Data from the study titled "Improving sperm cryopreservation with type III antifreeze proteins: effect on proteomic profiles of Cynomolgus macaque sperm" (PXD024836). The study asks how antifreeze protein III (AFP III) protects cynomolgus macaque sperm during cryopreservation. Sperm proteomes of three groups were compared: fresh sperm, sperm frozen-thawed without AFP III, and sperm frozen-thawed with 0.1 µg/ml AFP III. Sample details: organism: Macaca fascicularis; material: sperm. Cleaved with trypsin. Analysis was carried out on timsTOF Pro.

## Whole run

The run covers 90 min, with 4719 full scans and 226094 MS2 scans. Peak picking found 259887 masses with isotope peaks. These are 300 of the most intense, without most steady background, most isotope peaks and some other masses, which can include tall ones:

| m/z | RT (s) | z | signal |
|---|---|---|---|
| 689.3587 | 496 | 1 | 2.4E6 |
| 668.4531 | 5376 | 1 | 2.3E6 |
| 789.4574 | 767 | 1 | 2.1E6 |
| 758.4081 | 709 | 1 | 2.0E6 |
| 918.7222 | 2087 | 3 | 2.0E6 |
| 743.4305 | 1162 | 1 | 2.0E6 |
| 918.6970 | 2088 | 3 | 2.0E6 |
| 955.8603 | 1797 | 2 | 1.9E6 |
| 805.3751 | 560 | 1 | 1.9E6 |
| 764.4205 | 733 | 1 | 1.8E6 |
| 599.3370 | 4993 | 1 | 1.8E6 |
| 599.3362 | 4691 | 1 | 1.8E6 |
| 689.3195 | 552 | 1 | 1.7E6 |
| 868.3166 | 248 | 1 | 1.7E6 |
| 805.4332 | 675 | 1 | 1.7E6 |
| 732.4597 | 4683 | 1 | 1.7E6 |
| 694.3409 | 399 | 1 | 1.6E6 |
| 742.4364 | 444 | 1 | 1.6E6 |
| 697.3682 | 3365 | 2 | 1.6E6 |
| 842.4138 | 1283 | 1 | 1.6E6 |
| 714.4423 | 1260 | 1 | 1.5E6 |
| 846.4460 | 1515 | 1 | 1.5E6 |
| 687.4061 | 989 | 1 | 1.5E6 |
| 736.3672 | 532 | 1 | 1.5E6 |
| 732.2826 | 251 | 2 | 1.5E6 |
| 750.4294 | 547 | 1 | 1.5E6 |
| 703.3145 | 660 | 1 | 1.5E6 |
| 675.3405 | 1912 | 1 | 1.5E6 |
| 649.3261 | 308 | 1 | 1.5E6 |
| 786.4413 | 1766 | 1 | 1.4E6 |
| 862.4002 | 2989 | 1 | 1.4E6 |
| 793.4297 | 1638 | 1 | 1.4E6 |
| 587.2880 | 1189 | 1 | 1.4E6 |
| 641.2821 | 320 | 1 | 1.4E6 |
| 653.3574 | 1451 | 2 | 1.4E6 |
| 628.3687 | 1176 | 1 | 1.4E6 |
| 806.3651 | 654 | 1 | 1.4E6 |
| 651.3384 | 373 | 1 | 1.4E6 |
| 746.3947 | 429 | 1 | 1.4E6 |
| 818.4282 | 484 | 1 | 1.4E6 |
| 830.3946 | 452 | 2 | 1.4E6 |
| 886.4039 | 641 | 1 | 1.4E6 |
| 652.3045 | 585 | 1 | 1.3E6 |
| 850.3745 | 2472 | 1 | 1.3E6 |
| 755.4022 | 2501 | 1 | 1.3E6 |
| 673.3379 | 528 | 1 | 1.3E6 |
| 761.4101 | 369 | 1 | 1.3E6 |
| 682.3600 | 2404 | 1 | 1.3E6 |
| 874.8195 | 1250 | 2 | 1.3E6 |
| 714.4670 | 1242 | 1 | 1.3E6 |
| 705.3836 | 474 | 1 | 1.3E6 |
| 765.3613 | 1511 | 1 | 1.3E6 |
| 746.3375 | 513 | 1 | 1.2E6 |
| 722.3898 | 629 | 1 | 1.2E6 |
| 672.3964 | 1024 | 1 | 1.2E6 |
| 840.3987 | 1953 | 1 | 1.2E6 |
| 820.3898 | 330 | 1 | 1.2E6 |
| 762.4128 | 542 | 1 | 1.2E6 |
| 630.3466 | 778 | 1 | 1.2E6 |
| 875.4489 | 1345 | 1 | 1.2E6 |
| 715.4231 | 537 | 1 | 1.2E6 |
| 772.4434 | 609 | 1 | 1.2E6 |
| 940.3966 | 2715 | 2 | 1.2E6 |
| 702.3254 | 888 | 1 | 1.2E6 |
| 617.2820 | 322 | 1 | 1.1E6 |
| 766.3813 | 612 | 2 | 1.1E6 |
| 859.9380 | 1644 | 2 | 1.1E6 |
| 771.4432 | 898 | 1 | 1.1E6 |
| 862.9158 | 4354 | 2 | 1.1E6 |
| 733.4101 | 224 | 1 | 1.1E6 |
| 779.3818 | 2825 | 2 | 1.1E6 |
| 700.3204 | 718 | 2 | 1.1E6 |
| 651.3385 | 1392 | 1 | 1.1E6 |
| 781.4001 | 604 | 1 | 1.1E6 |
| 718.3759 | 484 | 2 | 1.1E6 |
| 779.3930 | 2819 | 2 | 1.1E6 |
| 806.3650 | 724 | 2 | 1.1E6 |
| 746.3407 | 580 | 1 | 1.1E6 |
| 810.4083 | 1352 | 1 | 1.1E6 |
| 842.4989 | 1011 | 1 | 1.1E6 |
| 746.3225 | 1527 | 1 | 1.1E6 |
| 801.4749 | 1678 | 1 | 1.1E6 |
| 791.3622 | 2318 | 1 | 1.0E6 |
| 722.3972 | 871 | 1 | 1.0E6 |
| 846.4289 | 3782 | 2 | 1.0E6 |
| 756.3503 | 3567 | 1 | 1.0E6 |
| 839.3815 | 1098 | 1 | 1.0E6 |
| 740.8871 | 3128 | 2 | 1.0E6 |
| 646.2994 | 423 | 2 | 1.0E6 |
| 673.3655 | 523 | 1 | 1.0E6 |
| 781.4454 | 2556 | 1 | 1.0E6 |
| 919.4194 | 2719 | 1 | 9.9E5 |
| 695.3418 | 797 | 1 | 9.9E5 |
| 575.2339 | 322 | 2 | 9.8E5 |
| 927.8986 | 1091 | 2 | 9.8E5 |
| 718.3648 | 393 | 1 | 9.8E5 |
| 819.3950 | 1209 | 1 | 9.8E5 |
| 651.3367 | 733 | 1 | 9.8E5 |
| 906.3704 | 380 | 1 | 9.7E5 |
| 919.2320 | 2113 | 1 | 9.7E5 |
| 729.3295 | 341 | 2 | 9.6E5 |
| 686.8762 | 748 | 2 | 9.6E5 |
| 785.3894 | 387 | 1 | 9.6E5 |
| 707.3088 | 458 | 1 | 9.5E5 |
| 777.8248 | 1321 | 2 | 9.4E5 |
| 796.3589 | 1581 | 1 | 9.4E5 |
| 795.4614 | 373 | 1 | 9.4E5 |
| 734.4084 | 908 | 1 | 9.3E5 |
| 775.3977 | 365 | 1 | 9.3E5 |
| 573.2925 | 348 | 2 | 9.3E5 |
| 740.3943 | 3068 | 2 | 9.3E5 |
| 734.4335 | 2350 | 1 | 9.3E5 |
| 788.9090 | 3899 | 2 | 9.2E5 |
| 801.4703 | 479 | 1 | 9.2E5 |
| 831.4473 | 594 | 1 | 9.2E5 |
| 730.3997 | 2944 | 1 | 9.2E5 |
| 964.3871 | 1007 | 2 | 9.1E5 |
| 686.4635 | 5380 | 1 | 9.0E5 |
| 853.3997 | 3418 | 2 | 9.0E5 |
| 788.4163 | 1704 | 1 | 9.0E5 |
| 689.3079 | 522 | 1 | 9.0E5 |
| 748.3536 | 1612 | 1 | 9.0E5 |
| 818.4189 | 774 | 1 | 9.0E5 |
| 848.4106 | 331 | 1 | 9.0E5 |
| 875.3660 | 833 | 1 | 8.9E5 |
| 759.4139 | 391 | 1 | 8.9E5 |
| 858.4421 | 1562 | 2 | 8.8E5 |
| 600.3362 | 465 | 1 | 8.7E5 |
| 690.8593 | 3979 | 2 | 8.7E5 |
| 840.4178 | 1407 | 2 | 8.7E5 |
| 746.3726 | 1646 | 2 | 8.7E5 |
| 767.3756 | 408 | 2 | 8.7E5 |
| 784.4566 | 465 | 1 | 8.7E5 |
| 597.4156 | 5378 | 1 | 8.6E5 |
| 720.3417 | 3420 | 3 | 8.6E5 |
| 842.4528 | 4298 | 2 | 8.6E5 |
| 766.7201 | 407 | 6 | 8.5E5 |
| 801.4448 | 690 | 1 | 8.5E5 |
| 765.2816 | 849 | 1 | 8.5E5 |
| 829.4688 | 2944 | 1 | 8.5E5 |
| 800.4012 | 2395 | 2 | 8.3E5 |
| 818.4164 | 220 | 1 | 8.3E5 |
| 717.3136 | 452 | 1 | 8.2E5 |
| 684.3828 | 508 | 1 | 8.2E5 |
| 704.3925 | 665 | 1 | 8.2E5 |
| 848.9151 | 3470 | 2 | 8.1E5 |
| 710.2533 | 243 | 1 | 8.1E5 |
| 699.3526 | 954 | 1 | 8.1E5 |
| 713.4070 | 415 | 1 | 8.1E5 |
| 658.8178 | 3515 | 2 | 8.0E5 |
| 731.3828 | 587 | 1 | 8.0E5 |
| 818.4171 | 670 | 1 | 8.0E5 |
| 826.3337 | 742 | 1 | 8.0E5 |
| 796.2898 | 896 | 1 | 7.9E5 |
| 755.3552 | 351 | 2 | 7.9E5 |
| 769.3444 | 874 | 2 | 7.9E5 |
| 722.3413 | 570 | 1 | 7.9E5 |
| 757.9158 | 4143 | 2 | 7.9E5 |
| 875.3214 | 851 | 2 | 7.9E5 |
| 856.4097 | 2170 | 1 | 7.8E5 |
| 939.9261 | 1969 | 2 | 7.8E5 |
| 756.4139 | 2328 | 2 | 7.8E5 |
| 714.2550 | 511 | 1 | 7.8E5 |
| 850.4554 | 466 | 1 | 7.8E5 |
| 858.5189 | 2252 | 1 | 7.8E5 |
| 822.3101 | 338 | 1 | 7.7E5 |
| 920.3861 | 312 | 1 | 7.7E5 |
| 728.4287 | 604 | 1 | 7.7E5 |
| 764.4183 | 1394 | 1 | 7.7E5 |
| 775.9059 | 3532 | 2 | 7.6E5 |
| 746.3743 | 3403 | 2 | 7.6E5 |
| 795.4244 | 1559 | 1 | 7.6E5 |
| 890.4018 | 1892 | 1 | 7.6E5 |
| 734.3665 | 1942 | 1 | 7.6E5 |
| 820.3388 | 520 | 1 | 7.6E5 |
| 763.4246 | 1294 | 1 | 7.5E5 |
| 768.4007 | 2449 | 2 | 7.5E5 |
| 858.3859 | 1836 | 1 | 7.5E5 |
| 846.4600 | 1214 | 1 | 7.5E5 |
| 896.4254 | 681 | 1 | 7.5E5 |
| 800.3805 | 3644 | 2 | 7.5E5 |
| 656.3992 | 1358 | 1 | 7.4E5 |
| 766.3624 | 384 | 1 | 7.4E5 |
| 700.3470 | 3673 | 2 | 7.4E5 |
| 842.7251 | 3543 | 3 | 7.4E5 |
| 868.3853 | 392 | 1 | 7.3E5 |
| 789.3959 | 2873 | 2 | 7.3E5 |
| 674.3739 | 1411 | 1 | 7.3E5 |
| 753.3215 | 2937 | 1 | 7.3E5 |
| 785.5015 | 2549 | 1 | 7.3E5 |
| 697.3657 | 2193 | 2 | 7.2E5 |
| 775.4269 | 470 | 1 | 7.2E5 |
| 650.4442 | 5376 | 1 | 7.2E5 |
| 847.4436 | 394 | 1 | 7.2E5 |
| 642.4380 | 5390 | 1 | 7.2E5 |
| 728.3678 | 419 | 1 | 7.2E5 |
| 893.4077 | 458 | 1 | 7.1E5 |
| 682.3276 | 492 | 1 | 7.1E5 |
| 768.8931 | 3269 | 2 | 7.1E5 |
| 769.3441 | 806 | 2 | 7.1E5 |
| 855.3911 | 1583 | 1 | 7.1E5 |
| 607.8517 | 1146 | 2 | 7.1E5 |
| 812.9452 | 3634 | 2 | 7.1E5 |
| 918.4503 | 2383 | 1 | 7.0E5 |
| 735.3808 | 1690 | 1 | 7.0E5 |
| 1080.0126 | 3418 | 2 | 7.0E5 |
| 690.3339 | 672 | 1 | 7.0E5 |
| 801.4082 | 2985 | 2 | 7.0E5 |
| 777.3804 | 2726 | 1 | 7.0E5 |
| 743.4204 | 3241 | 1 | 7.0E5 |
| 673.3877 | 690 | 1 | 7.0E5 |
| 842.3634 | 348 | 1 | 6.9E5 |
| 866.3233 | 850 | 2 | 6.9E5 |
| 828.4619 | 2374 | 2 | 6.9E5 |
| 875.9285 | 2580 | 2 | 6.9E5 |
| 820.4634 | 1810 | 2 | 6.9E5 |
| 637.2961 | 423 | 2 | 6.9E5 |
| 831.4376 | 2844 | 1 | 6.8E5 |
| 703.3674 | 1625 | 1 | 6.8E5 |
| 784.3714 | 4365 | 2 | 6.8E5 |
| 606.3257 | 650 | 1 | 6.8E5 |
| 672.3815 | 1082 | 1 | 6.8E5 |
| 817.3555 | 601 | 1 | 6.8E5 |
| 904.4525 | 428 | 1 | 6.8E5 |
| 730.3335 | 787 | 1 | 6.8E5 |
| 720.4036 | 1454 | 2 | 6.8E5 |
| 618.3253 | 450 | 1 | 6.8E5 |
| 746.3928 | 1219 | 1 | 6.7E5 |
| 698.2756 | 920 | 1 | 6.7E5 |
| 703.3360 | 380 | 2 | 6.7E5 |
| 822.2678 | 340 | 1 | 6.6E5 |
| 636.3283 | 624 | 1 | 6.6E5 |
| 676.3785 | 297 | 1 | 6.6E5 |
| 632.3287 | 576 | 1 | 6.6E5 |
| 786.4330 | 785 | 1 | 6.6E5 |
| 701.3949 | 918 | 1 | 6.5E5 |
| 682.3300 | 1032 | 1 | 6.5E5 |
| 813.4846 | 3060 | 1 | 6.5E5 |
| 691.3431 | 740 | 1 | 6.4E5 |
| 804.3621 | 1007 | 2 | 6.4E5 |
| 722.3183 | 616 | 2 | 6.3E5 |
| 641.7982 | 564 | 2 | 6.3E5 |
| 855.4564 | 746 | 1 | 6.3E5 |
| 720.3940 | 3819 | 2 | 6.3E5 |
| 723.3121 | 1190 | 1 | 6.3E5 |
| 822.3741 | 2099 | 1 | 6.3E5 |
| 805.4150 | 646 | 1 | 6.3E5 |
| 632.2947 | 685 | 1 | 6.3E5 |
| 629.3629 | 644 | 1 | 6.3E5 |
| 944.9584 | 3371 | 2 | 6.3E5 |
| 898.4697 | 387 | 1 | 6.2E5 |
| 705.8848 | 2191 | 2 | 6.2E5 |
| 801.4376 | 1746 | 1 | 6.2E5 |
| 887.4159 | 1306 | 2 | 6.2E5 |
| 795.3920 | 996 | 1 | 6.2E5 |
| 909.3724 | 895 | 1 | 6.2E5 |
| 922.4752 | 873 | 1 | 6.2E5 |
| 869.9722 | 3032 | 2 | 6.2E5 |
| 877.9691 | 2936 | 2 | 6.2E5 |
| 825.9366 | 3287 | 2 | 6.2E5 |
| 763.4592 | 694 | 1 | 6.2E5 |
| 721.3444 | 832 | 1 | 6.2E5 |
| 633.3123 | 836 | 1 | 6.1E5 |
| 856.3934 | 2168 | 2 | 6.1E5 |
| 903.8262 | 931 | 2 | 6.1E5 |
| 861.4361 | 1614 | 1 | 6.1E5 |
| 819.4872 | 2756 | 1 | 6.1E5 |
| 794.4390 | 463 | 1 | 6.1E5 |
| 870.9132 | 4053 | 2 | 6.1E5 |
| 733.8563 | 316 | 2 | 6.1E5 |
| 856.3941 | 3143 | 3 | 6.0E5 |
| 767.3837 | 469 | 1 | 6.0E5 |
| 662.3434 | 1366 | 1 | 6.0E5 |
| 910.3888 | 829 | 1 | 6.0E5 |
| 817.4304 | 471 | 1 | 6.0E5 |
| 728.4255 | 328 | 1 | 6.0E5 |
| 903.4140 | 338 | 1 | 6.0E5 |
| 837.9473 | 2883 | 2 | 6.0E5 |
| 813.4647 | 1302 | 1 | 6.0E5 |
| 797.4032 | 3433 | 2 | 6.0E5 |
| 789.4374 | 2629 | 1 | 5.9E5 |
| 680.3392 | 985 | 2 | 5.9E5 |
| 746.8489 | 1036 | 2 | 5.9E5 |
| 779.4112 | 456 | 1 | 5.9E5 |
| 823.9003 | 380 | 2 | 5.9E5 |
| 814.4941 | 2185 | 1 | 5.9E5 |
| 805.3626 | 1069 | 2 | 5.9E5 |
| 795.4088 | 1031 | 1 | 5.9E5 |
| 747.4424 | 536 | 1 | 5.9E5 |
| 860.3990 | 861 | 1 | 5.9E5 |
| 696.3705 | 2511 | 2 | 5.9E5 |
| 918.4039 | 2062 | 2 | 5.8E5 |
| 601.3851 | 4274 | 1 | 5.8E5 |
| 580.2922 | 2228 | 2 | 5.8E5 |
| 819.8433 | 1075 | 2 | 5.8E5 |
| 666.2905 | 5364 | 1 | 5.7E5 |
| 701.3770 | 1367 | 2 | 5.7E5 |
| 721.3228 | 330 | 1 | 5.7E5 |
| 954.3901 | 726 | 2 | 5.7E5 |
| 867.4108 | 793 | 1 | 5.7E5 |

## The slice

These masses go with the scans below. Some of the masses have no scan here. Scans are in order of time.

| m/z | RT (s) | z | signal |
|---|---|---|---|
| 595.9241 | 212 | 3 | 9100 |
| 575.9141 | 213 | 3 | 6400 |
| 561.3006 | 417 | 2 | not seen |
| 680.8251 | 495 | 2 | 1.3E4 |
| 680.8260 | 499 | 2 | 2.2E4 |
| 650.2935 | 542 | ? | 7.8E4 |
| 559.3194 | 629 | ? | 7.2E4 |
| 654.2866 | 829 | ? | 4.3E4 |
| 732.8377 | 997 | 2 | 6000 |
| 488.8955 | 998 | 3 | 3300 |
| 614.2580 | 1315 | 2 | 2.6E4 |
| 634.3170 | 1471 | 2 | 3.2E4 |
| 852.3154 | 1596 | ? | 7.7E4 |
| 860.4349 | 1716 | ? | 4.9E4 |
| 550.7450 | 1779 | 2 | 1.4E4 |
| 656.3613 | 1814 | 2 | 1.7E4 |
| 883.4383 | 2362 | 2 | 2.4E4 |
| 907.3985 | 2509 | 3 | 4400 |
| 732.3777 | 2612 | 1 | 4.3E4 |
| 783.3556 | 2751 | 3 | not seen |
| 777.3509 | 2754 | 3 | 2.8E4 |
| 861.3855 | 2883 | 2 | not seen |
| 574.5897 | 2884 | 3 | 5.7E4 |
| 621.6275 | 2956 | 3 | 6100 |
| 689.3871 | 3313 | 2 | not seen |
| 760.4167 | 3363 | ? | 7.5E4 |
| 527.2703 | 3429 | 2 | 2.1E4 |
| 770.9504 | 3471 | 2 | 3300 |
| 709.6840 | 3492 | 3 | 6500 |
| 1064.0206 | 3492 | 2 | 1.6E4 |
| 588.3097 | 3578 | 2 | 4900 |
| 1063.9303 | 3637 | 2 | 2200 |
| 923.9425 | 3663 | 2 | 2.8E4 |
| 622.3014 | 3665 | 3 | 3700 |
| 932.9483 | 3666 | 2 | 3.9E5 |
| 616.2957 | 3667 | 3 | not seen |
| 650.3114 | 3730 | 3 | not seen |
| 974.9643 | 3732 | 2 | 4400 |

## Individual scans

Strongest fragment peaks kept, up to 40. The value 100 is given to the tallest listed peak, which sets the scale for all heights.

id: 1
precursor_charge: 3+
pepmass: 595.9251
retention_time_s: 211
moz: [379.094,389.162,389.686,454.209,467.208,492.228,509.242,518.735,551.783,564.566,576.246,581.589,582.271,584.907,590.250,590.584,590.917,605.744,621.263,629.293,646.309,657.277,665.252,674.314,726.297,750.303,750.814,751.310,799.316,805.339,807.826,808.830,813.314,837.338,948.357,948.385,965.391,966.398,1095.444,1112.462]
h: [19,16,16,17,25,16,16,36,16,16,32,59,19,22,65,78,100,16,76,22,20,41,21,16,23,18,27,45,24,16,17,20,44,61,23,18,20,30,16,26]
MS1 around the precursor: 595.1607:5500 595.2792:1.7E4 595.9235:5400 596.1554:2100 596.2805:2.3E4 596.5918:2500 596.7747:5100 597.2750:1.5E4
Fragment assignments: y5 (621.263); y6 +E (750.303); y7 +S (837.338); y8 +Q (965.391); y9 +F (1112.462); y12++ +NHH (750.814); y13++ +N (807.826); b5 (674.314); b8++ +FQS (518.735); y8-NH3 (948.385); y9-NH3 (1095.444); y13-NH3++ (799.316); b5-NH3 (657.277); a5 (646.309); precursor-NH3+++ (590.250); NHH internal (389.162); precursor-NH3+++ isotope (590.584); precursor-NH3+++ 2nd isotope (590.917); y12++ isotope (751.310)
Best hit: K(carb)NNHHFQSESEEEK
Posterior probability: 40%

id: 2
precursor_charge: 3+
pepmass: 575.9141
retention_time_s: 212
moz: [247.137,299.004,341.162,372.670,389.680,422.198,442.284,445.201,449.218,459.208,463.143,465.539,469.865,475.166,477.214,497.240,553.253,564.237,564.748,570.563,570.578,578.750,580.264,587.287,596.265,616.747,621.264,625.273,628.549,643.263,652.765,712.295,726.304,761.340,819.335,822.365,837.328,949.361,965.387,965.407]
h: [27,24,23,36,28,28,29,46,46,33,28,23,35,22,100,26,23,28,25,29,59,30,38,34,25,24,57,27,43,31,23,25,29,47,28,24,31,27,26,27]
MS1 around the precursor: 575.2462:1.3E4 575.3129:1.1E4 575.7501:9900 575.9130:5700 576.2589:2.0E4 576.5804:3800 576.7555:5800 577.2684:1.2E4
Fragment assignments: y5 (621.264); y7 +SE (837.328); y8 +Q (965.407); y10++ +HF (625.273); b4 (477.214); b6 +HF (761.340); b7++ +Q (445.201); b9++ +SE (553.253); y7-H2O (819.335); y10-NH3++ (616.747); b4-H2O (459.208); b5-H2O (596.265); b6-NH3++ (372.670); b11-NH3++ (652.765); a4 (449.218)
Best hit: KN(-nh3)NHHFQSESEEEK
Posterior probability: 15%
Competing matches: KNN(-nh3)HHFQSESEEEK [15%]

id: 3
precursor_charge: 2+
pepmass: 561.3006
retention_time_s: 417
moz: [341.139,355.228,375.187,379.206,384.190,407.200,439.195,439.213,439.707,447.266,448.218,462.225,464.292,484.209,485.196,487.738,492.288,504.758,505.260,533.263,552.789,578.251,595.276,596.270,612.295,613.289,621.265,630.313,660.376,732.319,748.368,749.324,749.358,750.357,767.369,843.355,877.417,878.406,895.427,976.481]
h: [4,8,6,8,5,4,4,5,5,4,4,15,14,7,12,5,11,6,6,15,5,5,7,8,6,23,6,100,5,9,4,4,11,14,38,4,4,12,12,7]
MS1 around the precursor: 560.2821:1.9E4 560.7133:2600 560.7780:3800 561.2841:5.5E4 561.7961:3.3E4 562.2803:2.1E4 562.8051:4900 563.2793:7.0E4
Fragment assignments: y4 (462.225); y5 +A (533.263); y6 +P (630.313); y7 +H (767.369); y7++ (384.190); y8 +Q (895.427); y8++ (448.218); y9++ +L (504.758); b3 +ILQ (355.228); b4 +H (492.288); b6 +PA (660.376); y6-NH3 (613.289); y7-H2O (749.358); y7-H2O++ (375.187); y8-H2O (877.417); y8-NH3 (878.406); y8-H2O++ (439.213); y8-NH3++ (439.707); a4 (464.292); precursor-NH3++ (552.789); LQH internal (379.206); PASNN internal (484.209); y9++ isotope (505.260)
Best hit: ILQHPASNNK
Posterior probability: 99%

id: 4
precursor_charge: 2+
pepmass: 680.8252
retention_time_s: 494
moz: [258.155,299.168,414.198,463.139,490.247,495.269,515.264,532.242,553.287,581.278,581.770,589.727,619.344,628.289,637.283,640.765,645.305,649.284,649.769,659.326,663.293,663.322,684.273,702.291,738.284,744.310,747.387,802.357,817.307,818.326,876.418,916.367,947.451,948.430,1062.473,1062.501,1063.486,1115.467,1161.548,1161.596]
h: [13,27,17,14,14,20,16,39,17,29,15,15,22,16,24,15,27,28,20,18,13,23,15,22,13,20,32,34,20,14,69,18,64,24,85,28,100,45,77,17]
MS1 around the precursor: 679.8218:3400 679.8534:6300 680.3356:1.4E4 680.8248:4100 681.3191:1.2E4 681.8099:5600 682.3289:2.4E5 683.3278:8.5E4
Fragment assignments: y4 (490.247); y6 +EK (747.387); y7 +E (876.418); y8 +A (947.451); y9 +D (1062.501); y10 +V (1161.548); y10++ (581.278); y11++ +Q (645.305); b3 +AQV (299.168); b4 +D (414.198); b10 (1115.467)
Best hit: AQVDAEEKEDVK
Posterior probability: 99%

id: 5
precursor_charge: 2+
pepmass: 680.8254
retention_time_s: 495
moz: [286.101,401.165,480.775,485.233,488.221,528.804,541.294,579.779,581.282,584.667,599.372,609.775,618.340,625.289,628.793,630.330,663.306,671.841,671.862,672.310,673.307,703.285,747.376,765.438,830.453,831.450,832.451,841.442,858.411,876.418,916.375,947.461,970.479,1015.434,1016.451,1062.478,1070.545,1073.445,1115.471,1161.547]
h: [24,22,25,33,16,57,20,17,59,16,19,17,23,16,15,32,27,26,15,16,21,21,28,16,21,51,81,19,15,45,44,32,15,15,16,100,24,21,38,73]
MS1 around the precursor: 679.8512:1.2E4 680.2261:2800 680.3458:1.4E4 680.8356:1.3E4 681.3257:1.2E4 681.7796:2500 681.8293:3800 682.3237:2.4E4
The same precursor as scan 4 and at about the same time. Recurring here: that scan's b10, y6, y7, y8, y9, y10 and y10++.
Fragment assignments: y5 (618.340); y6 +E (747.376); y7 +E (876.418); y8 +A (947.461); y9 +D (1062.478); y10 +V (1161.547); y10++ (581.282); b5 (485.233); b10 (1115.471); y7-H2O (858.411); precursor-NH3++ (672.310)
Best hit: AQVDAEEKEDVK
Posterior probability: 99%

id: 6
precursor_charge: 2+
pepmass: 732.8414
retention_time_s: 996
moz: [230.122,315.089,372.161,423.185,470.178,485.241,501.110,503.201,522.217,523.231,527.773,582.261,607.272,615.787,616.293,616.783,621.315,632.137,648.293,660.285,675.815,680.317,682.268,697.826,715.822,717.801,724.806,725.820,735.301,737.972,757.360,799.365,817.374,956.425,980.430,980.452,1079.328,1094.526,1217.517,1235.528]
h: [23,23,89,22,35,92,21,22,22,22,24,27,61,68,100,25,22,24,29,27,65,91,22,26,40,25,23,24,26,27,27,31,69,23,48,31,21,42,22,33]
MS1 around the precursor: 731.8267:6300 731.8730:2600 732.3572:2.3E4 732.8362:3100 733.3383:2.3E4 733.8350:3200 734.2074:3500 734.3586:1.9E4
Fragment assignments: y5 (680.317); y6 +H (817.374); y7 +Y (980.452); y9++ +HI (615.787); b3 +AYH (372.161); b4 +I (485.241); b5 +Y (648.293); b8++ +HEE (522.217); y6-H2O (799.365); y9-NH3++ (607.272); y9++ isotope (616.293)
Best hit: AYHIYHEEFQK
Posterior probability: 99%

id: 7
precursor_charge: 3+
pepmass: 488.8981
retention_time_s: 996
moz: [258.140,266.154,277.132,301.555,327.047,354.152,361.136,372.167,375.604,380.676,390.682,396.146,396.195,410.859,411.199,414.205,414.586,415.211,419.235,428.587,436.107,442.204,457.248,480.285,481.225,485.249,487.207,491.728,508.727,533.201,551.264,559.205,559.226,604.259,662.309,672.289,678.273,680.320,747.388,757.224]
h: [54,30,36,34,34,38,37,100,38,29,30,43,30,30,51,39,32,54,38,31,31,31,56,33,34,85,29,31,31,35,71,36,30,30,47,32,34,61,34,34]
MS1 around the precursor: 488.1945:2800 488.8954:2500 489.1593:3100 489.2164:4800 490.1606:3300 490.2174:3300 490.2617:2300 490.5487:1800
Fragment assignments: y5 (680.320); b3 +AYH (372.167); b4 +I (485.249); y5-H2O (662.309); b3-H2O (354.152)
Best hit: AYHIYHEEFQK
Posterior probability: 45%

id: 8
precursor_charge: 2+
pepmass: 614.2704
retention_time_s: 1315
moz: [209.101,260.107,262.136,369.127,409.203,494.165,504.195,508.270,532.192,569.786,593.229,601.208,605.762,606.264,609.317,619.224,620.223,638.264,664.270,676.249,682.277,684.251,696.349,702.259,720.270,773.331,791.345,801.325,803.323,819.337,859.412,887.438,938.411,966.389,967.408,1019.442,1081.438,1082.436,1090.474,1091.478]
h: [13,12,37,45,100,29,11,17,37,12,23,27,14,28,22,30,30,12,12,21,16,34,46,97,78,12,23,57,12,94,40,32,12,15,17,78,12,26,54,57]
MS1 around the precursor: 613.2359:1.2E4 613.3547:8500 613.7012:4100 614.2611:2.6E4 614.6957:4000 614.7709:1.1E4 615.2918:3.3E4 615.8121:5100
Fragment assignments: y2 +DK (262.136); y3 +F (409.203); y4 +V (508.270); y5 +T (609.317); y6 +S (696.349); y7 +Y (859.412); y8 +C(cam) (1019.442); y9 +A (1090.474); b2 +HA (209.101); b3 +C(cam) (369.127); b4 +Y (532.192); b5 +S (619.224); b6 +T (720.270); b7 +V (819.337); b9 +FD (1081.438); b5-H2O (601.208); b6-H2O (702.259); b7-H2O (801.325); a4 (504.195); a7 (791.345); precursor-NH3++ (605.762); y9 isotope (1091.478)
Best hit: HAC(cam)YSTVFDK
Posterior probability: 99%

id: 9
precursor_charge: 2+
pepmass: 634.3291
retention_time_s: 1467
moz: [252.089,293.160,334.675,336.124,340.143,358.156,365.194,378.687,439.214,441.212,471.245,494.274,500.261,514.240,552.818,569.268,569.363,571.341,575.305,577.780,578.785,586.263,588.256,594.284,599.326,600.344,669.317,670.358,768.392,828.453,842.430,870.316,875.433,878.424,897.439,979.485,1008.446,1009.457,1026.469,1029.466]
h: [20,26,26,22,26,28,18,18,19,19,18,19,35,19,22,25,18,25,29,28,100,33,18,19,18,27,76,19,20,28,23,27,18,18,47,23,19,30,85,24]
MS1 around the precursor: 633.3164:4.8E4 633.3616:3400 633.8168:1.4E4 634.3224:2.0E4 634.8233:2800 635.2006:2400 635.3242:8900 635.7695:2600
Fragment assignments: y3 +MYK (441.212); y5 +LD (669.317); y6 +V (768.392); y7 +E (897.439); y8 +E (1026.469); y9++ +K (577.780); b4 (500.261); b5 +V (599.326); y8-H2O (1008.446); y8-NH3 (1009.457); y9-NH3++ (569.268); a5 (571.341); EEV internal (358.156)
Best hit: LKEEVLDMYK
Posterior probability: 99%

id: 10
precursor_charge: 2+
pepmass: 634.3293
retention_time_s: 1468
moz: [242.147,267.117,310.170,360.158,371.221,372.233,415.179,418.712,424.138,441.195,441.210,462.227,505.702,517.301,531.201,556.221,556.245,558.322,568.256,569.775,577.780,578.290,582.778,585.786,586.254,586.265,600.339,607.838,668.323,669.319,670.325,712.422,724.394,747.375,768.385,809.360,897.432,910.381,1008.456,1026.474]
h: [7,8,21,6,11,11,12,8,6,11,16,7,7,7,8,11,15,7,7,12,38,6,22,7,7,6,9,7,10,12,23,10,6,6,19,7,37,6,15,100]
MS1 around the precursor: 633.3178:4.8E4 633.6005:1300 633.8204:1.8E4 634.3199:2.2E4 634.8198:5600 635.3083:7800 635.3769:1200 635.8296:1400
Same precursor as scan 9 and at about the same time. Recurring here: that scan's y3, y5, y6, y7, y8 and y9++.
Fragment assignments: y2 +YK (310.170); y3 +M (441.210); y4 +D (556.245); y5 +L (669.319); y6 +V (768.385); y7 +E (897.432); y8 +E (1026.474); y9++ +K (577.780); b3 +LKE (371.221); b6 +EVL (712.422); y8-H2O (1008.456); LDM internal (360.158)
Best hit: LKEEVLDMYK
Posterior probability: 99%

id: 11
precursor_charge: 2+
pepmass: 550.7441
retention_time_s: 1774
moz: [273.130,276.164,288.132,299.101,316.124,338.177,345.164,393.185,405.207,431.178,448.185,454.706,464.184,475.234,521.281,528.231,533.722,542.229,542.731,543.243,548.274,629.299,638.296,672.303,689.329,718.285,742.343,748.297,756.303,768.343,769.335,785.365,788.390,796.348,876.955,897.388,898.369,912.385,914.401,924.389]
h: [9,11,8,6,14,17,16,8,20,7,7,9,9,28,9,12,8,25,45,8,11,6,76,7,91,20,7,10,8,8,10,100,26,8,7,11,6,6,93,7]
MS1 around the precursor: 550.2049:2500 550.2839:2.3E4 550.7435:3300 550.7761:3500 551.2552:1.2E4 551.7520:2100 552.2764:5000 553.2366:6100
Fragment assignments: y2 +YR (338.177); y3 +H (475.234); y4 +Y (638.296); y5 +F (785.365); y5++ (393.185); y6 +E (914.401); b2 +WE (316.124); y5-NH3 (768.343); a2 (288.132); precursor-NH3++ (542.229); YHY internal (464.184)
Best hit: WEFYHYR
Posterior probability: 99%

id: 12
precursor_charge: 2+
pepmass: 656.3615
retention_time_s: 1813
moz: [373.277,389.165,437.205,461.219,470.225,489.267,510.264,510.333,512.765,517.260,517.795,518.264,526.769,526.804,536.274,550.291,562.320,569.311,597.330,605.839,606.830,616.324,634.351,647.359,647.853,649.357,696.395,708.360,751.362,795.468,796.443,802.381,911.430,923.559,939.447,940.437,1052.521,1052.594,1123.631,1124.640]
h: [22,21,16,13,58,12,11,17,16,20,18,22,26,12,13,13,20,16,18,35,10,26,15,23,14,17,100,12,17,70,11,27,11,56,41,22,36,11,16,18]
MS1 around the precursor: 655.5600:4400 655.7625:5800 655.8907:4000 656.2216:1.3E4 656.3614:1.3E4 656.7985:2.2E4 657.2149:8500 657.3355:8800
Fragment assignments: y3 +ILK (373.277); y4 +H (510.333); y6 +GE (696.395); y7 +V (795.468); y8 +K (923.559); y9 +E (1052.594); y9++ (526.804); y10 +A (1123.631); y10++ (562.320); y11++ +S (605.839); b4 (389.165); b5 +K (517.260); b6 +V (616.324); b8 +GE (802.381); b9 +H (939.447); b9++ (470.225); b10 +I (1052.521); b10++ (526.769); y9-H2O++ (517.795); y11-NH3++ (597.330); b9-H2O++ (461.219); b10-NH3++ (518.264); precursor-H2O++ (647.359); precursor-NH3++ (647.853); y10 isotope (1124.640)
Best hit: TSAEKVGEHILK
Posterior probability: 99%

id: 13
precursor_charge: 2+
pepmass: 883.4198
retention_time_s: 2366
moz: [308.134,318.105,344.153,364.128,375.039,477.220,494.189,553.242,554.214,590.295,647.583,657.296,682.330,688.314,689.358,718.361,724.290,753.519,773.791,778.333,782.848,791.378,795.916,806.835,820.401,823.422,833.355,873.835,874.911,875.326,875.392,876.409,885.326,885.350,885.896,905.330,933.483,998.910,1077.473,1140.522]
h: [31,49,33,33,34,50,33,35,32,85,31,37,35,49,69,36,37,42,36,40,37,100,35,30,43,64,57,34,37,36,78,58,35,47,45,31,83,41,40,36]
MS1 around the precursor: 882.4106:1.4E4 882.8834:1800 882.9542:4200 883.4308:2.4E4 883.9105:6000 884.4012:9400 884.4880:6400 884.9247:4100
Fragment assignments: y5 (590.295); y6 +V (689.358); y7 +M (820.401); y8 +L (933.483); y16++ (791.378); b10 (833.355); b12 +LM (1077.473); precursor-NH3++ (874.911)
Best hit: PSGSSSSSGVLMVGPNFR
Posterior probability: 90%

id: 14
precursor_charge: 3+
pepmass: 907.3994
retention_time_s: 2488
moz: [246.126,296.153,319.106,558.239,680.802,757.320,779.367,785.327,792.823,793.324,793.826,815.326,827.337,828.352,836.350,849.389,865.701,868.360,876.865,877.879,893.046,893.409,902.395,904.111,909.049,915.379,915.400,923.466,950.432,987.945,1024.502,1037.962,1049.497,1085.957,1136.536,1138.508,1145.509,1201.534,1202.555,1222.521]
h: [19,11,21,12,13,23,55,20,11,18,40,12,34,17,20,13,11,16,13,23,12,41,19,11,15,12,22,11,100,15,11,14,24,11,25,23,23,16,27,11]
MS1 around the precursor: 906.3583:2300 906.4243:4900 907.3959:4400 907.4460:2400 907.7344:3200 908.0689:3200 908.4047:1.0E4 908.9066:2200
Fragment assignments: y7 (779.367); y8 +N (893.409); y9 +G (950.432); y10 +V (1049.497); y11 +S (1136.536); y22++ (1201.534); b3 +SAC(cam) (319.106); b13++ (757.320); b15++ +AS (836.350); b15-H2O++ (827.337)
Best hit: SAC(cam)LTNTIHC(cam)PEEASVGNPEGAFMK
Posterior probability: 90%

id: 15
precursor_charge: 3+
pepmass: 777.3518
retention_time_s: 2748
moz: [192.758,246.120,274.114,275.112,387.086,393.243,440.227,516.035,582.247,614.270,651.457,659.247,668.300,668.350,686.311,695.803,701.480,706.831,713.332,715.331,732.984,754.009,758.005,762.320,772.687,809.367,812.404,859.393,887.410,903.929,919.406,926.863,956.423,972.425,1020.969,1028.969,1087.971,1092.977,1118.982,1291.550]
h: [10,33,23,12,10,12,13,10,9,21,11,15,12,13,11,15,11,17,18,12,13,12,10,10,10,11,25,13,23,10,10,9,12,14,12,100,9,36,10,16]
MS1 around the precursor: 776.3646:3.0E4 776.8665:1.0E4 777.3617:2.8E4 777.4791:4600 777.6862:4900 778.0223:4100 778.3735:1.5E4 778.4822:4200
Fragment assignments: nothing assigned
Best hit: no reliable match

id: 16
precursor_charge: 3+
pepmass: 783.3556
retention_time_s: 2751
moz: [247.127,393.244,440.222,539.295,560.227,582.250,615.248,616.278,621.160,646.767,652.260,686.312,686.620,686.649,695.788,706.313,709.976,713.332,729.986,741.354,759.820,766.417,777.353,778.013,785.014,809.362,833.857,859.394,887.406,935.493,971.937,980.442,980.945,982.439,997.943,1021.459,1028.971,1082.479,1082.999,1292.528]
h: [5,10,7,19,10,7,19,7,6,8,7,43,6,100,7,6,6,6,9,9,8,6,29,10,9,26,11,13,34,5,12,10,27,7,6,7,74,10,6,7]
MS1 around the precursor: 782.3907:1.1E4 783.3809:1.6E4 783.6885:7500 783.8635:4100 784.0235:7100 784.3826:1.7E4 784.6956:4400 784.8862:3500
Fragment assignments: y3 +FVK (393.244); y13++ (809.362); y15++ +GV (887.406); y16++ +W (980.442); y17++ +P (1028.971); y17+++ (686.312); y16-NH3++ (971.937); b5-NH3 (615.248); b6-H2O (713.332); precursor-H2O+++ (777.353); PWGV internal (440.222); PWGVV internal (539.295); y17+++ isotope (686.649)
Best hit: QYPWGVVQVENENHC(cam)DFVK
Posterior probability: 90%

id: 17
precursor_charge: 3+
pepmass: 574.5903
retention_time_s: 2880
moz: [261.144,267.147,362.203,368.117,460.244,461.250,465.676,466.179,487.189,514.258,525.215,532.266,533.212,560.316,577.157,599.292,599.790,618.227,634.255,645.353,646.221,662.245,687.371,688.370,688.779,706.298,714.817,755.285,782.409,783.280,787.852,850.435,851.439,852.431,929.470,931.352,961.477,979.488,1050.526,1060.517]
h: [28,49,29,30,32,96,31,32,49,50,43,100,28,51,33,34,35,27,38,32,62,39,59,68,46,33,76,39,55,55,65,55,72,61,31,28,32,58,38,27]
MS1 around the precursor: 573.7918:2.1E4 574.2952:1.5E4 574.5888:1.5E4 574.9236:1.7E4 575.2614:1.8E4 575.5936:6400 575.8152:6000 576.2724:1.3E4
Fragment assignments: y5 (532.266); y6 +I (645.353); y7 +H (782.409); y8 +F (929.470); y9 +M (1060.517); y10++ +H (599.292); y13++ +FDD (787.852); b5 (662.245); b11++ (688.779); y5-H2O (514.258); a2 (267.147); a5 (634.255); DDH internal (368.117); y10++ isotope (599.790)
Best hit: FFDDHMFHIEGAQK
Posterior probability: 99%

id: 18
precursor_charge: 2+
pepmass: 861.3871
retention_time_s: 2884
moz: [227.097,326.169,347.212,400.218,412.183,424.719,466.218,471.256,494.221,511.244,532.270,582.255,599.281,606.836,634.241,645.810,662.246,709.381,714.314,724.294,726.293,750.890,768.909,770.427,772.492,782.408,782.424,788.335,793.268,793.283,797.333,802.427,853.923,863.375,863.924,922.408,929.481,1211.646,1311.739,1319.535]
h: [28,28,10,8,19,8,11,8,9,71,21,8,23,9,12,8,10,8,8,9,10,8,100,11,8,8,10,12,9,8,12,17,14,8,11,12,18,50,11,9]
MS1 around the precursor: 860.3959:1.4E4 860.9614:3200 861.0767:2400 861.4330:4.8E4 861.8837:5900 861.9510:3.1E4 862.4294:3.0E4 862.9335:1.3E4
The same neutral mass as scan 17, in a different charge state and at about the same time. Shared peaks include that scan's b5, y5, y7, y8 and y10++.
Fragment assignments: y5 (532.270); y7 +HI (782.408); y8 +F (929.481); y10++ +HM (599.281); y12++ +DD (714.314); b5 (662.246); b6 +M (793.283); b10 (1319.535); b12++ +GA (724.294); b13++ +Q (788.335)
Best hit: FFDDHMFHIEGAQK
Posterior probability: 90%

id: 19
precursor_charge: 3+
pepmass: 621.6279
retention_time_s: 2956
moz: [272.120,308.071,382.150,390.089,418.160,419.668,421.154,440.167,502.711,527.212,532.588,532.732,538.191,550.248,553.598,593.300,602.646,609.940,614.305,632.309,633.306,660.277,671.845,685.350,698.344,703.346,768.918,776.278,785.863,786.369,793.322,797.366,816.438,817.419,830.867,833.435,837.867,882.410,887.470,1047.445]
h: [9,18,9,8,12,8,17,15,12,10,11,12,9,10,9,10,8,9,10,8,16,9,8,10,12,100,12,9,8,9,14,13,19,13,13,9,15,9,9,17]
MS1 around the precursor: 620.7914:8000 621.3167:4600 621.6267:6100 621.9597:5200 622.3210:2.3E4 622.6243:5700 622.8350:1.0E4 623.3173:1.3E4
Fragment assignments: y5 (632.309); y6 +A (703.346); y7 +I (816.438); y8 +A (887.470); y11++ +NT(-h2o)T (593.300); b10 (1047.445); y5-H2O (614.305); b6-H2O (660.277); AEA internal (272.120); C(cam)M(ox)L internal (421.154)
Best hit: AVC(cam)M(ox)LSNT(-h2o)TAIAEAWAR
Posterior probability: 15%
Competing matches: AVC(cam)M(ox)LSNTT(-h2o)AIAEAWAR [15%]

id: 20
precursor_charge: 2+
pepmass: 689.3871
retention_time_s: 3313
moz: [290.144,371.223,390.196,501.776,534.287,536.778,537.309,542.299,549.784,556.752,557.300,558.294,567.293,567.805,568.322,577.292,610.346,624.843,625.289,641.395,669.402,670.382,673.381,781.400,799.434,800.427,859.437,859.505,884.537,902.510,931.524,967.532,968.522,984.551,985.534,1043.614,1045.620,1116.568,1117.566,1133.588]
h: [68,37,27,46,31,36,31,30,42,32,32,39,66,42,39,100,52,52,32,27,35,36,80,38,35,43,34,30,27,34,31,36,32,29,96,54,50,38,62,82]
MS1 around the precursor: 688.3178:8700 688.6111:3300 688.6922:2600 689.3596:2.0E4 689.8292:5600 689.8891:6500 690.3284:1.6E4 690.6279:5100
Fragment assignments: y9 (1043.614); b4 (577.292); b8++ (501.776); b9 +M (1133.588); b8-H2O (984.551); b8-NH3 (985.534); b9-NH3 (1116.568); b9-H2O++ (558.294); PVTML internal (542.299)
Best hit: K(carb)YLEKPVTMLL
Posterior probability: 30%

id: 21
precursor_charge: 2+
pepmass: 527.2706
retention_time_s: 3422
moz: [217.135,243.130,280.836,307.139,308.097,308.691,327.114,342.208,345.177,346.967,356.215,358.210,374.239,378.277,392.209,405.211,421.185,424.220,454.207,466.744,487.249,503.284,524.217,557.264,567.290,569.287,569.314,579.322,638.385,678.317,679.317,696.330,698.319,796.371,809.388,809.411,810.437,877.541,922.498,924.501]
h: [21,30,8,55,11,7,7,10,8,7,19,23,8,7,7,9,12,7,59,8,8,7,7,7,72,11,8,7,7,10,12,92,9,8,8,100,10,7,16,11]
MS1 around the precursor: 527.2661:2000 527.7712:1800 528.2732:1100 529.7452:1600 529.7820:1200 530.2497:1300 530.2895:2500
Fragment assignments: y2 +C(cam)K (307.139); y3 +F (454.207); y4 +L (567.290); y5 +E (696.330); y6 +L (809.411); y6++ (405.211); y7 +L (922.498); b3 +MLL (358.210); b4 +E (487.249); y5-H2O (678.317); a2 (217.135); LE internal (243.130); LLE internal (356.215); LFC(cam) internal (421.185); LELF internal (503.284)
Best hit: MLLELFC(cam)K
Posterior probability: 99%

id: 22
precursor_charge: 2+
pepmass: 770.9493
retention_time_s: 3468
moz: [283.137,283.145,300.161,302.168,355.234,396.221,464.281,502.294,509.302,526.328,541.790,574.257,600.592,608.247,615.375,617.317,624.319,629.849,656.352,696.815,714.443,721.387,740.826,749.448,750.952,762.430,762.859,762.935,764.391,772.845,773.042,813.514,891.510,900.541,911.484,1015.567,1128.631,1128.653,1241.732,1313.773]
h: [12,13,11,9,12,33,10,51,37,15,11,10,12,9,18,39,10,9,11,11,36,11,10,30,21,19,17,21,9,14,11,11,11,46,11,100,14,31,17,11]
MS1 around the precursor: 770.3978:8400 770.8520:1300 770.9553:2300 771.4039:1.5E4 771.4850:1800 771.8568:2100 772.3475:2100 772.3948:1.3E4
Fragment assignments: y5 (502.294); y6 +I (615.375); y7 +V (714.443); y8 +V (813.514); y9 +S (900.541); y10 +D (1015.567); y11 +L (1128.653); y12 +L (1241.732); b3 +K(carb)GA (300.161); b5 +LL (526.328); b3-NH3 (283.137); b4-NH3 (396.221); b5-NH3 (509.302); precursor-NH3++ (762.430); precursor-NH3++ isotope (762.935)
Best hit: K(carb)GALLDSVVILGGQK
Posterior probability: 75%
Competing matches: (carb)-KGALLDSVVILGGQK [15%]

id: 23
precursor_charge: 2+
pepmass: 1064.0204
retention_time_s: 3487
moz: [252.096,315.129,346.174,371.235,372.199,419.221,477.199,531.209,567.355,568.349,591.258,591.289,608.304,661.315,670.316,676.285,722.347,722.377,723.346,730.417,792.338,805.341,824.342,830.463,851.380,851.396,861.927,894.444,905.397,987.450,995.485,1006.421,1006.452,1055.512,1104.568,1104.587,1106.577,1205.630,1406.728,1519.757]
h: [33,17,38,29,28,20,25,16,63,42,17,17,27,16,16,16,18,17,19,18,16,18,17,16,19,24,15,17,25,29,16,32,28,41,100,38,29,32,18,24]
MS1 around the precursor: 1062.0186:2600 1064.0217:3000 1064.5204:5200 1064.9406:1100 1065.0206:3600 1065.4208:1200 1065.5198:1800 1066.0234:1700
Fragment assignments: y3 +PVR (371.235); y5 +PV (567.355); y6 +Y (730.417); y9 +PYN (1104.587); y10 +T (1205.630); y13 +NEA (1519.757); b5 (608.304); b6 +N (722.347); b7 +E (851.396); b3-H2O (346.174); b8-NH3 (905.397); b9-NH3 (1006.452); precursor-NH3++ (1055.512); NEA internal (315.129)
Best hit: YSIMINEATPYNYPVPVR
Posterior probability: 90%

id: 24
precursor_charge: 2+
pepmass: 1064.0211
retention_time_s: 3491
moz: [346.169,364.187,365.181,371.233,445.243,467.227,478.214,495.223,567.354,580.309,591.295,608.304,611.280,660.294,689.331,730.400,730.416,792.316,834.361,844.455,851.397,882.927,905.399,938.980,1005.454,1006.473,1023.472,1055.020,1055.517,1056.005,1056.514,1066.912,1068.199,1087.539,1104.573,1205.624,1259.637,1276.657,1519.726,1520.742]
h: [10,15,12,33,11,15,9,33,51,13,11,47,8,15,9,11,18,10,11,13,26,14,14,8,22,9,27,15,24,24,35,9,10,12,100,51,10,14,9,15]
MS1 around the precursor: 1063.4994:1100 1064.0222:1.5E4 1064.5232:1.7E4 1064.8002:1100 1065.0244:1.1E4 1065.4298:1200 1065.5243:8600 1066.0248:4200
Same precursor as scan 23 and at about the same time. Recurring here: scan 23's b5, b7, y3, y5, y6, y9, y10 and y13.
Fragment assignments: y3 +PVR (371.233); y5 +PV (567.354); y6 +Y (730.416); y7 +N (844.455); y9 +PY (1104.573); y10 +T (1205.624); y11 +A (1276.657); y13 +NE (1519.726); y16++ +IMI (938.980); b3 +YSI (364.187); b4 +M (495.223); b5 +I (608.304); b7 +NE (851.397); b9 +AT (1023.472); y9-NH3 (1087.539); y11-NH3 (1259.637); b3-H2O (346.169); b7-NH3 (834.361); b8-NH3 (905.399); b9-H2O (1005.454); a4 (467.227); a5 (580.309); precursor-H2O++ (1055.020); precursor-NH3++ (1055.517); SIMI internal (445.243)
Best hit: YSIMINEATPYNYPVPVR
Posterior probability: 99%

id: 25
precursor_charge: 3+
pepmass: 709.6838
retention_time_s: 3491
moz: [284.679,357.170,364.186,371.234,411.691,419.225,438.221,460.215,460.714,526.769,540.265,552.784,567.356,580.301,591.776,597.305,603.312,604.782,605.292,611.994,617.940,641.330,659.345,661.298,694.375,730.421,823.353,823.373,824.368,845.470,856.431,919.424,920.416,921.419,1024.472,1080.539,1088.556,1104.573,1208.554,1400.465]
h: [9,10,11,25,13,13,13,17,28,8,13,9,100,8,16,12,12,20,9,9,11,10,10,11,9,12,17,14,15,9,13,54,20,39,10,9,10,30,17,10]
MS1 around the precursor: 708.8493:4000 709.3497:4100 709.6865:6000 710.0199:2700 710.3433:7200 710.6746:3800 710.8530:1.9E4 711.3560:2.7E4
Same neutral mass as scan 24, in a different charge state and at about the same time. Shared peaks include that scan's b3, y3, y5, y6 and y9.
Fragment assignments: y3 +PVR (371.234); y5 +PV (567.356); y6 +Y (730.421); y9 +PYN (1104.573); y9++ (552.784); y10++ +T (603.312); b3 +YSI (364.186)
Best hit: YSIMINEATPYNYPVPVR
Posterior probability: 90%

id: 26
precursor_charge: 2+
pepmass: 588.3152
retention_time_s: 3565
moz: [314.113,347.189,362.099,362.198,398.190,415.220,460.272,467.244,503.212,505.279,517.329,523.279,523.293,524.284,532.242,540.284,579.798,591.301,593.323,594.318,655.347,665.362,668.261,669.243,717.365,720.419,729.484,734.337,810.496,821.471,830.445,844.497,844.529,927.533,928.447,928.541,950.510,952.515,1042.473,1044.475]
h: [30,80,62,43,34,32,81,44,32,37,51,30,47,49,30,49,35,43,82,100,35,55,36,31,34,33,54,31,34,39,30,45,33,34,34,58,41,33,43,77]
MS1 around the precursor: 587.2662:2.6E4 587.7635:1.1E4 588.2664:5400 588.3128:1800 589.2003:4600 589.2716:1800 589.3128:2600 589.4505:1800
Fragment assignments: y3 +EAK (347.189); y4 +L (460.272); y6 +LF (720.419); y7 +T (821.471); y8 +E (950.510); y8-NH3++ (467.244); precursor-NH3++ (579.798)
Best hit: PQETLFLEAK
Posterior probability: 90%
Competing matches: QPETLFLEAK [5%]

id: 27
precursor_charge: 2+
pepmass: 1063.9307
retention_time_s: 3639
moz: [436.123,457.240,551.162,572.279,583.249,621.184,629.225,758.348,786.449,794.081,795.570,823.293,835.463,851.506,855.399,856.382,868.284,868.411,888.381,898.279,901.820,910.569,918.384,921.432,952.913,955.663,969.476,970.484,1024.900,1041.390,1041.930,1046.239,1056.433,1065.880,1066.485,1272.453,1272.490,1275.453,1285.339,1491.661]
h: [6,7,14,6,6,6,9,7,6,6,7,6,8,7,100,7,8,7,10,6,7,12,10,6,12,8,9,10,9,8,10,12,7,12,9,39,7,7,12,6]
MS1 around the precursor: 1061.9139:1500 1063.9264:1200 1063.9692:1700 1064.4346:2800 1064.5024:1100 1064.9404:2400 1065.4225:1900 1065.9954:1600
Fragment assignments: y4 (457.240); y5 +D (572.279); y6 +W (758.348); y7 +P (855.399); y16++ (918.384); b4 (436.123); b5 +D (551.162); b8 +SEM (898.279); b11 +FNI (1272.453)
Best hit: MC(cam)GSDSEMFNIPWDNPAR
Posterior probability: 85%

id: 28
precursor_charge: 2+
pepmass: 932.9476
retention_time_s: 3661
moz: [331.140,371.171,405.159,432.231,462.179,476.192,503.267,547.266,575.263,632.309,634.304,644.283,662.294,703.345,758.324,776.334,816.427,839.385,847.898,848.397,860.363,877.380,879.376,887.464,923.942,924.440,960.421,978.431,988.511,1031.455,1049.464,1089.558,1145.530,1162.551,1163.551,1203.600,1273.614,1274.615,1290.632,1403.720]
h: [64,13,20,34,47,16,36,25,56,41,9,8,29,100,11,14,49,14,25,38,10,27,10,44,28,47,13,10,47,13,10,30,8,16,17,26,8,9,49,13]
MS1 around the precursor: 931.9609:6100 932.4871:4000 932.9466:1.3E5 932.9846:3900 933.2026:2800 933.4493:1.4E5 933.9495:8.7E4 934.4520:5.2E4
Fragment assignments: y3 +WAR (432.231); y4 +A (503.267); y5 +E (632.309); y6 +A (703.345); y7 +I (816.427); y8 +A (887.464); y9 +T (988.511); y10 +T (1089.558); y11 +N (1203.600); y12 +S (1290.632); y13 +L (1403.720); y15++ +C(cam)M (847.898); b3 +AVC(cam) (331.140); b4 +M (462.179); b5 +L (575.263); b6 +S (662.294); b7 +N (776.334); b8 +T (877.380); b9 +T (978.431); b10 +A (1049.464); b11 +I (1162.551); y12-NH3 (1273.614); y15-NH3++ (839.385); b6-H2O (644.283); b7-H2O (758.324); b8-NH3 (860.363); b9-H2O (960.421); b10-H2O (1031.455); b11-NH3 (1145.530); a5 (547.266); precursor-H2O++ (923.942); precursor-NH3++ (924.440); C(cam)ML internal (405.159); y15++ isotope (848.397); b11 isotope (1163.551); y12-NH3 isotope (1274.615)
Best hit: AVC(cam)MLSNTTAIAEAWAR
Posterior probability: 99%

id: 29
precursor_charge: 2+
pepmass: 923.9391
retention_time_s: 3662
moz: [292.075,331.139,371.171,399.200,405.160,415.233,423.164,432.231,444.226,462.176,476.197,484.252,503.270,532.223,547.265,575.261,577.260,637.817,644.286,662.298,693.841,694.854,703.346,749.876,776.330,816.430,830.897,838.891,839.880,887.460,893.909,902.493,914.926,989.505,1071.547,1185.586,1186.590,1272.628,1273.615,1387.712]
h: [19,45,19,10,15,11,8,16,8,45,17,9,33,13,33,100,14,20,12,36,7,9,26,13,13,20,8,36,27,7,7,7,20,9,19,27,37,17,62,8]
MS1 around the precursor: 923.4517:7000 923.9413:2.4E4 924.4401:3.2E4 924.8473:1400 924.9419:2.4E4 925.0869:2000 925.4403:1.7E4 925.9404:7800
Fragment assignments: y3 +WAR (432.231); y4 +A (503.270); y6 +AE (703.346); y7 +I (816.430); y8 +A (887.460); y10 +T(-h2o)T (1071.547); y11 +N (1185.586); y12 +S (1272.628); y15++ +C(cam)ML (838.891); b3 +AVC(cam) (331.139); b4 +M (462.176); b5 +L (575.261); b6 +S (662.298); b7 +N (776.330); y14-H2O++ (749.876); b6-H2O (644.286); a5 (547.265); precursor-H2O++ (914.926); C(cam)M internal (292.075); C(cam)ML internal (405.160); y11 isotope (1186.590)
Best hit: AVC(cam)MLSNT(-h2o)TAIAEAWAR
Posterior probability: 45%
Competing matches: AVC(cam)MLSNTT(-h2o)AIAEAWAR [45%]

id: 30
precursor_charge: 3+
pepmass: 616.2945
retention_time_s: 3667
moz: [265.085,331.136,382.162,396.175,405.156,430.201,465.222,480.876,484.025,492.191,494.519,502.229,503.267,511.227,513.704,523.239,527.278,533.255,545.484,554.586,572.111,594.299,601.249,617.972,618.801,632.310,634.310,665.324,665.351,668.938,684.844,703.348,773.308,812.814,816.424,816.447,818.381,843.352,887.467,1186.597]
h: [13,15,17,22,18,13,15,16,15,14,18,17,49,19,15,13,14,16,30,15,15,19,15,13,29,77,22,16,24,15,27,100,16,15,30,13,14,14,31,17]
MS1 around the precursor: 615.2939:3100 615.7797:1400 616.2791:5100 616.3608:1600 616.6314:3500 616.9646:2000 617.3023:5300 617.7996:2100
Fragment assignments: y4 (503.267); y5 +E (632.310); y6 +A (703.348); y7 +I (816.424); y8 +A (887.467); b3 +AVC(cam) (331.136); y10-H2O++ (527.278); y13-NH3++ (684.844); C(cam)ML internal (405.156); C(cam)MLS internal (492.191)
Best hit: AVC(cam)MLSNT(-h2o)TAIAEAWAR
Posterior probability: 15%
Competing matches: AVC(cam)MLSNTT(-h2o)AIAEAWAR [15%]; AVC(cam)MLS(-h2o)NTTAIAEAWAR [10%]

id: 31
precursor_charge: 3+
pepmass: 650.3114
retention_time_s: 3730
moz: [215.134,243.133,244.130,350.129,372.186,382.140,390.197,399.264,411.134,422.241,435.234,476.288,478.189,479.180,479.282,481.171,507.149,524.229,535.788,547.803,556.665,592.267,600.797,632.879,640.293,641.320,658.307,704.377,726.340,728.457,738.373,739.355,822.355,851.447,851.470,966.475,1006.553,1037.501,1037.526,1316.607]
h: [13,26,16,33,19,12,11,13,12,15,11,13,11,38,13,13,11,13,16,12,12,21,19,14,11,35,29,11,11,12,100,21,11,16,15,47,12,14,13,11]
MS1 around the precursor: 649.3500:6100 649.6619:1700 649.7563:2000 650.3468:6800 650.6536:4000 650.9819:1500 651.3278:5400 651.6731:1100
Fragment assignments: y5 (641.320); y6 +P (738.373); y7 +L (851.470); y8 +D (966.475); y9 +A (1037.526); y10++ +Y (600.797); y11++ +D (658.307); b2 +LE (243.133); b3 +F (390.197); b3-H2O (372.186); a2 (215.134); MDYA internal (481.171); PHEDI internal (592.267)
Best hit: LEFLMDYADLPHEDIK
Posterior probability: 99%

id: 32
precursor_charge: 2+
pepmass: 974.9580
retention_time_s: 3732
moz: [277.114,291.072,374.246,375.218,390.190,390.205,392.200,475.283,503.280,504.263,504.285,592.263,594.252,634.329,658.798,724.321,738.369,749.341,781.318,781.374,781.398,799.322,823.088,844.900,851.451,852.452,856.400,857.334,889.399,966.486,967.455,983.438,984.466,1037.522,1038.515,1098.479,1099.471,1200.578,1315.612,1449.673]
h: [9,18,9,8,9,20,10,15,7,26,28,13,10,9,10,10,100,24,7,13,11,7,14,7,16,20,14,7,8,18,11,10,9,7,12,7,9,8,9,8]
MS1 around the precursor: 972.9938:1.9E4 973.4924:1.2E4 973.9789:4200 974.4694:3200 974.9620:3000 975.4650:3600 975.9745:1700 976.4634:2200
The same neutral mass as scan 31, at another charge and at about the same time. Shared peaks include scan 31's b3, y6, y7, y8 and y9.
Fragment assignments: y3 +DIK (375.218); y4 +E (504.263); y6 +PH (738.369); y7 +L (851.451); y8 +D (966.486); y9 +A (1037.522); y10 +Y (1200.578); y11 +D (1315.612); b3 +LEF (390.205); b4 +L (503.280); b5 +M (634.329); b6 +D (749.341); b8 +YA (983.438); b9 +D (1098.479); y14-H2O++ (844.900); EF internal (277.114); FLM internal (392.200)
Best hit: LEFLMDYADLPHEDIK
Posterior probability: 99%

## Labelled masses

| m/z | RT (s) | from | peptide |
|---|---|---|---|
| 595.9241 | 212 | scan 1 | K(carb)NNHHFQSESEEEK (only a guess) |
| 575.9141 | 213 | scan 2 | KN(-nh3)NHHFQSESEEEK (only a guess) |
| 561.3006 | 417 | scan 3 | ILQHPASNNK |
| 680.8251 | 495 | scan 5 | AQVDAEEKEDVK |
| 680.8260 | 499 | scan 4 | AQVDAEEKEDVK |
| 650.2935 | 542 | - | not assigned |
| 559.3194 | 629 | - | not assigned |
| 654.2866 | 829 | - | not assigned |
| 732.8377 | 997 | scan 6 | AYHIYHEEFQK |
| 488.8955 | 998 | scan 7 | AYHIYHEEFQK (only a guess) |
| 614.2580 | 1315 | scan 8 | HAC(cam)YSTVFDK |
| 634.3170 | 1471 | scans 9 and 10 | LKEEVLDMYK |
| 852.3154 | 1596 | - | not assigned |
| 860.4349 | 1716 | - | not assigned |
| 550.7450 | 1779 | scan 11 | WEFYHYR |
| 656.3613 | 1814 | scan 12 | TSAEKVGEHILK |
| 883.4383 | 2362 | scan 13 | PSGSSSSSGVLMVGPNFR |
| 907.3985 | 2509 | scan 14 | SAC(cam)LTNTIHC(cam)PEEASVGNPEGAFMK |
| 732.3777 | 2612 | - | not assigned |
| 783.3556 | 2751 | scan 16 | QYPWGVVQVENENHC(cam)DFVK |
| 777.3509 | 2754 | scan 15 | not assigned |
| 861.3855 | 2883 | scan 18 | FFDDHMFHIEGAQK |
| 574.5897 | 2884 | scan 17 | FFDDHMFHIEGAQK |
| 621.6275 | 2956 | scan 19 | AVC(cam)M(ox)LSNT(-h2o)TAIAEAWAR (only a guess) |
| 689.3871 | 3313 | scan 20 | K(carb)YLEKPVTMLL (only a guess) |
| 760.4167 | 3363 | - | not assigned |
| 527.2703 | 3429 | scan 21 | MLLELFC(cam)K |
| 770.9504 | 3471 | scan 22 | K(carb)GALLDSVVILGGQK (site uncertain) |
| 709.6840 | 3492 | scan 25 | YSIMINEATPYNYPVPVR |
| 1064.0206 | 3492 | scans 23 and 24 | YSIMINEATPYNYPVPVR |
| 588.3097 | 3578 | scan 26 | PQETLFLEAK |
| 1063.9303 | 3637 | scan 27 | MC(cam)GSDSEMFNIPWDNPAR |
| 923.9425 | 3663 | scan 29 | AVC(cam)MLSNT(-h2o)TAIAEAWAR (site uncertain) |
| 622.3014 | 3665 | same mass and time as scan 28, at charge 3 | AVC(cam)MLSNTTAIAEAWAR |
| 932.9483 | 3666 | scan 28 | AVC(cam)MLSNTTAIAEAWAR |
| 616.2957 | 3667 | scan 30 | AVC(cam)MLSNT(-h2o)TAIAEAWAR (only a guess) |
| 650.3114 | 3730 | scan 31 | LEFLMDYADLPHEDIK |
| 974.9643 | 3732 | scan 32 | LEFLMDYADLPHEDIK |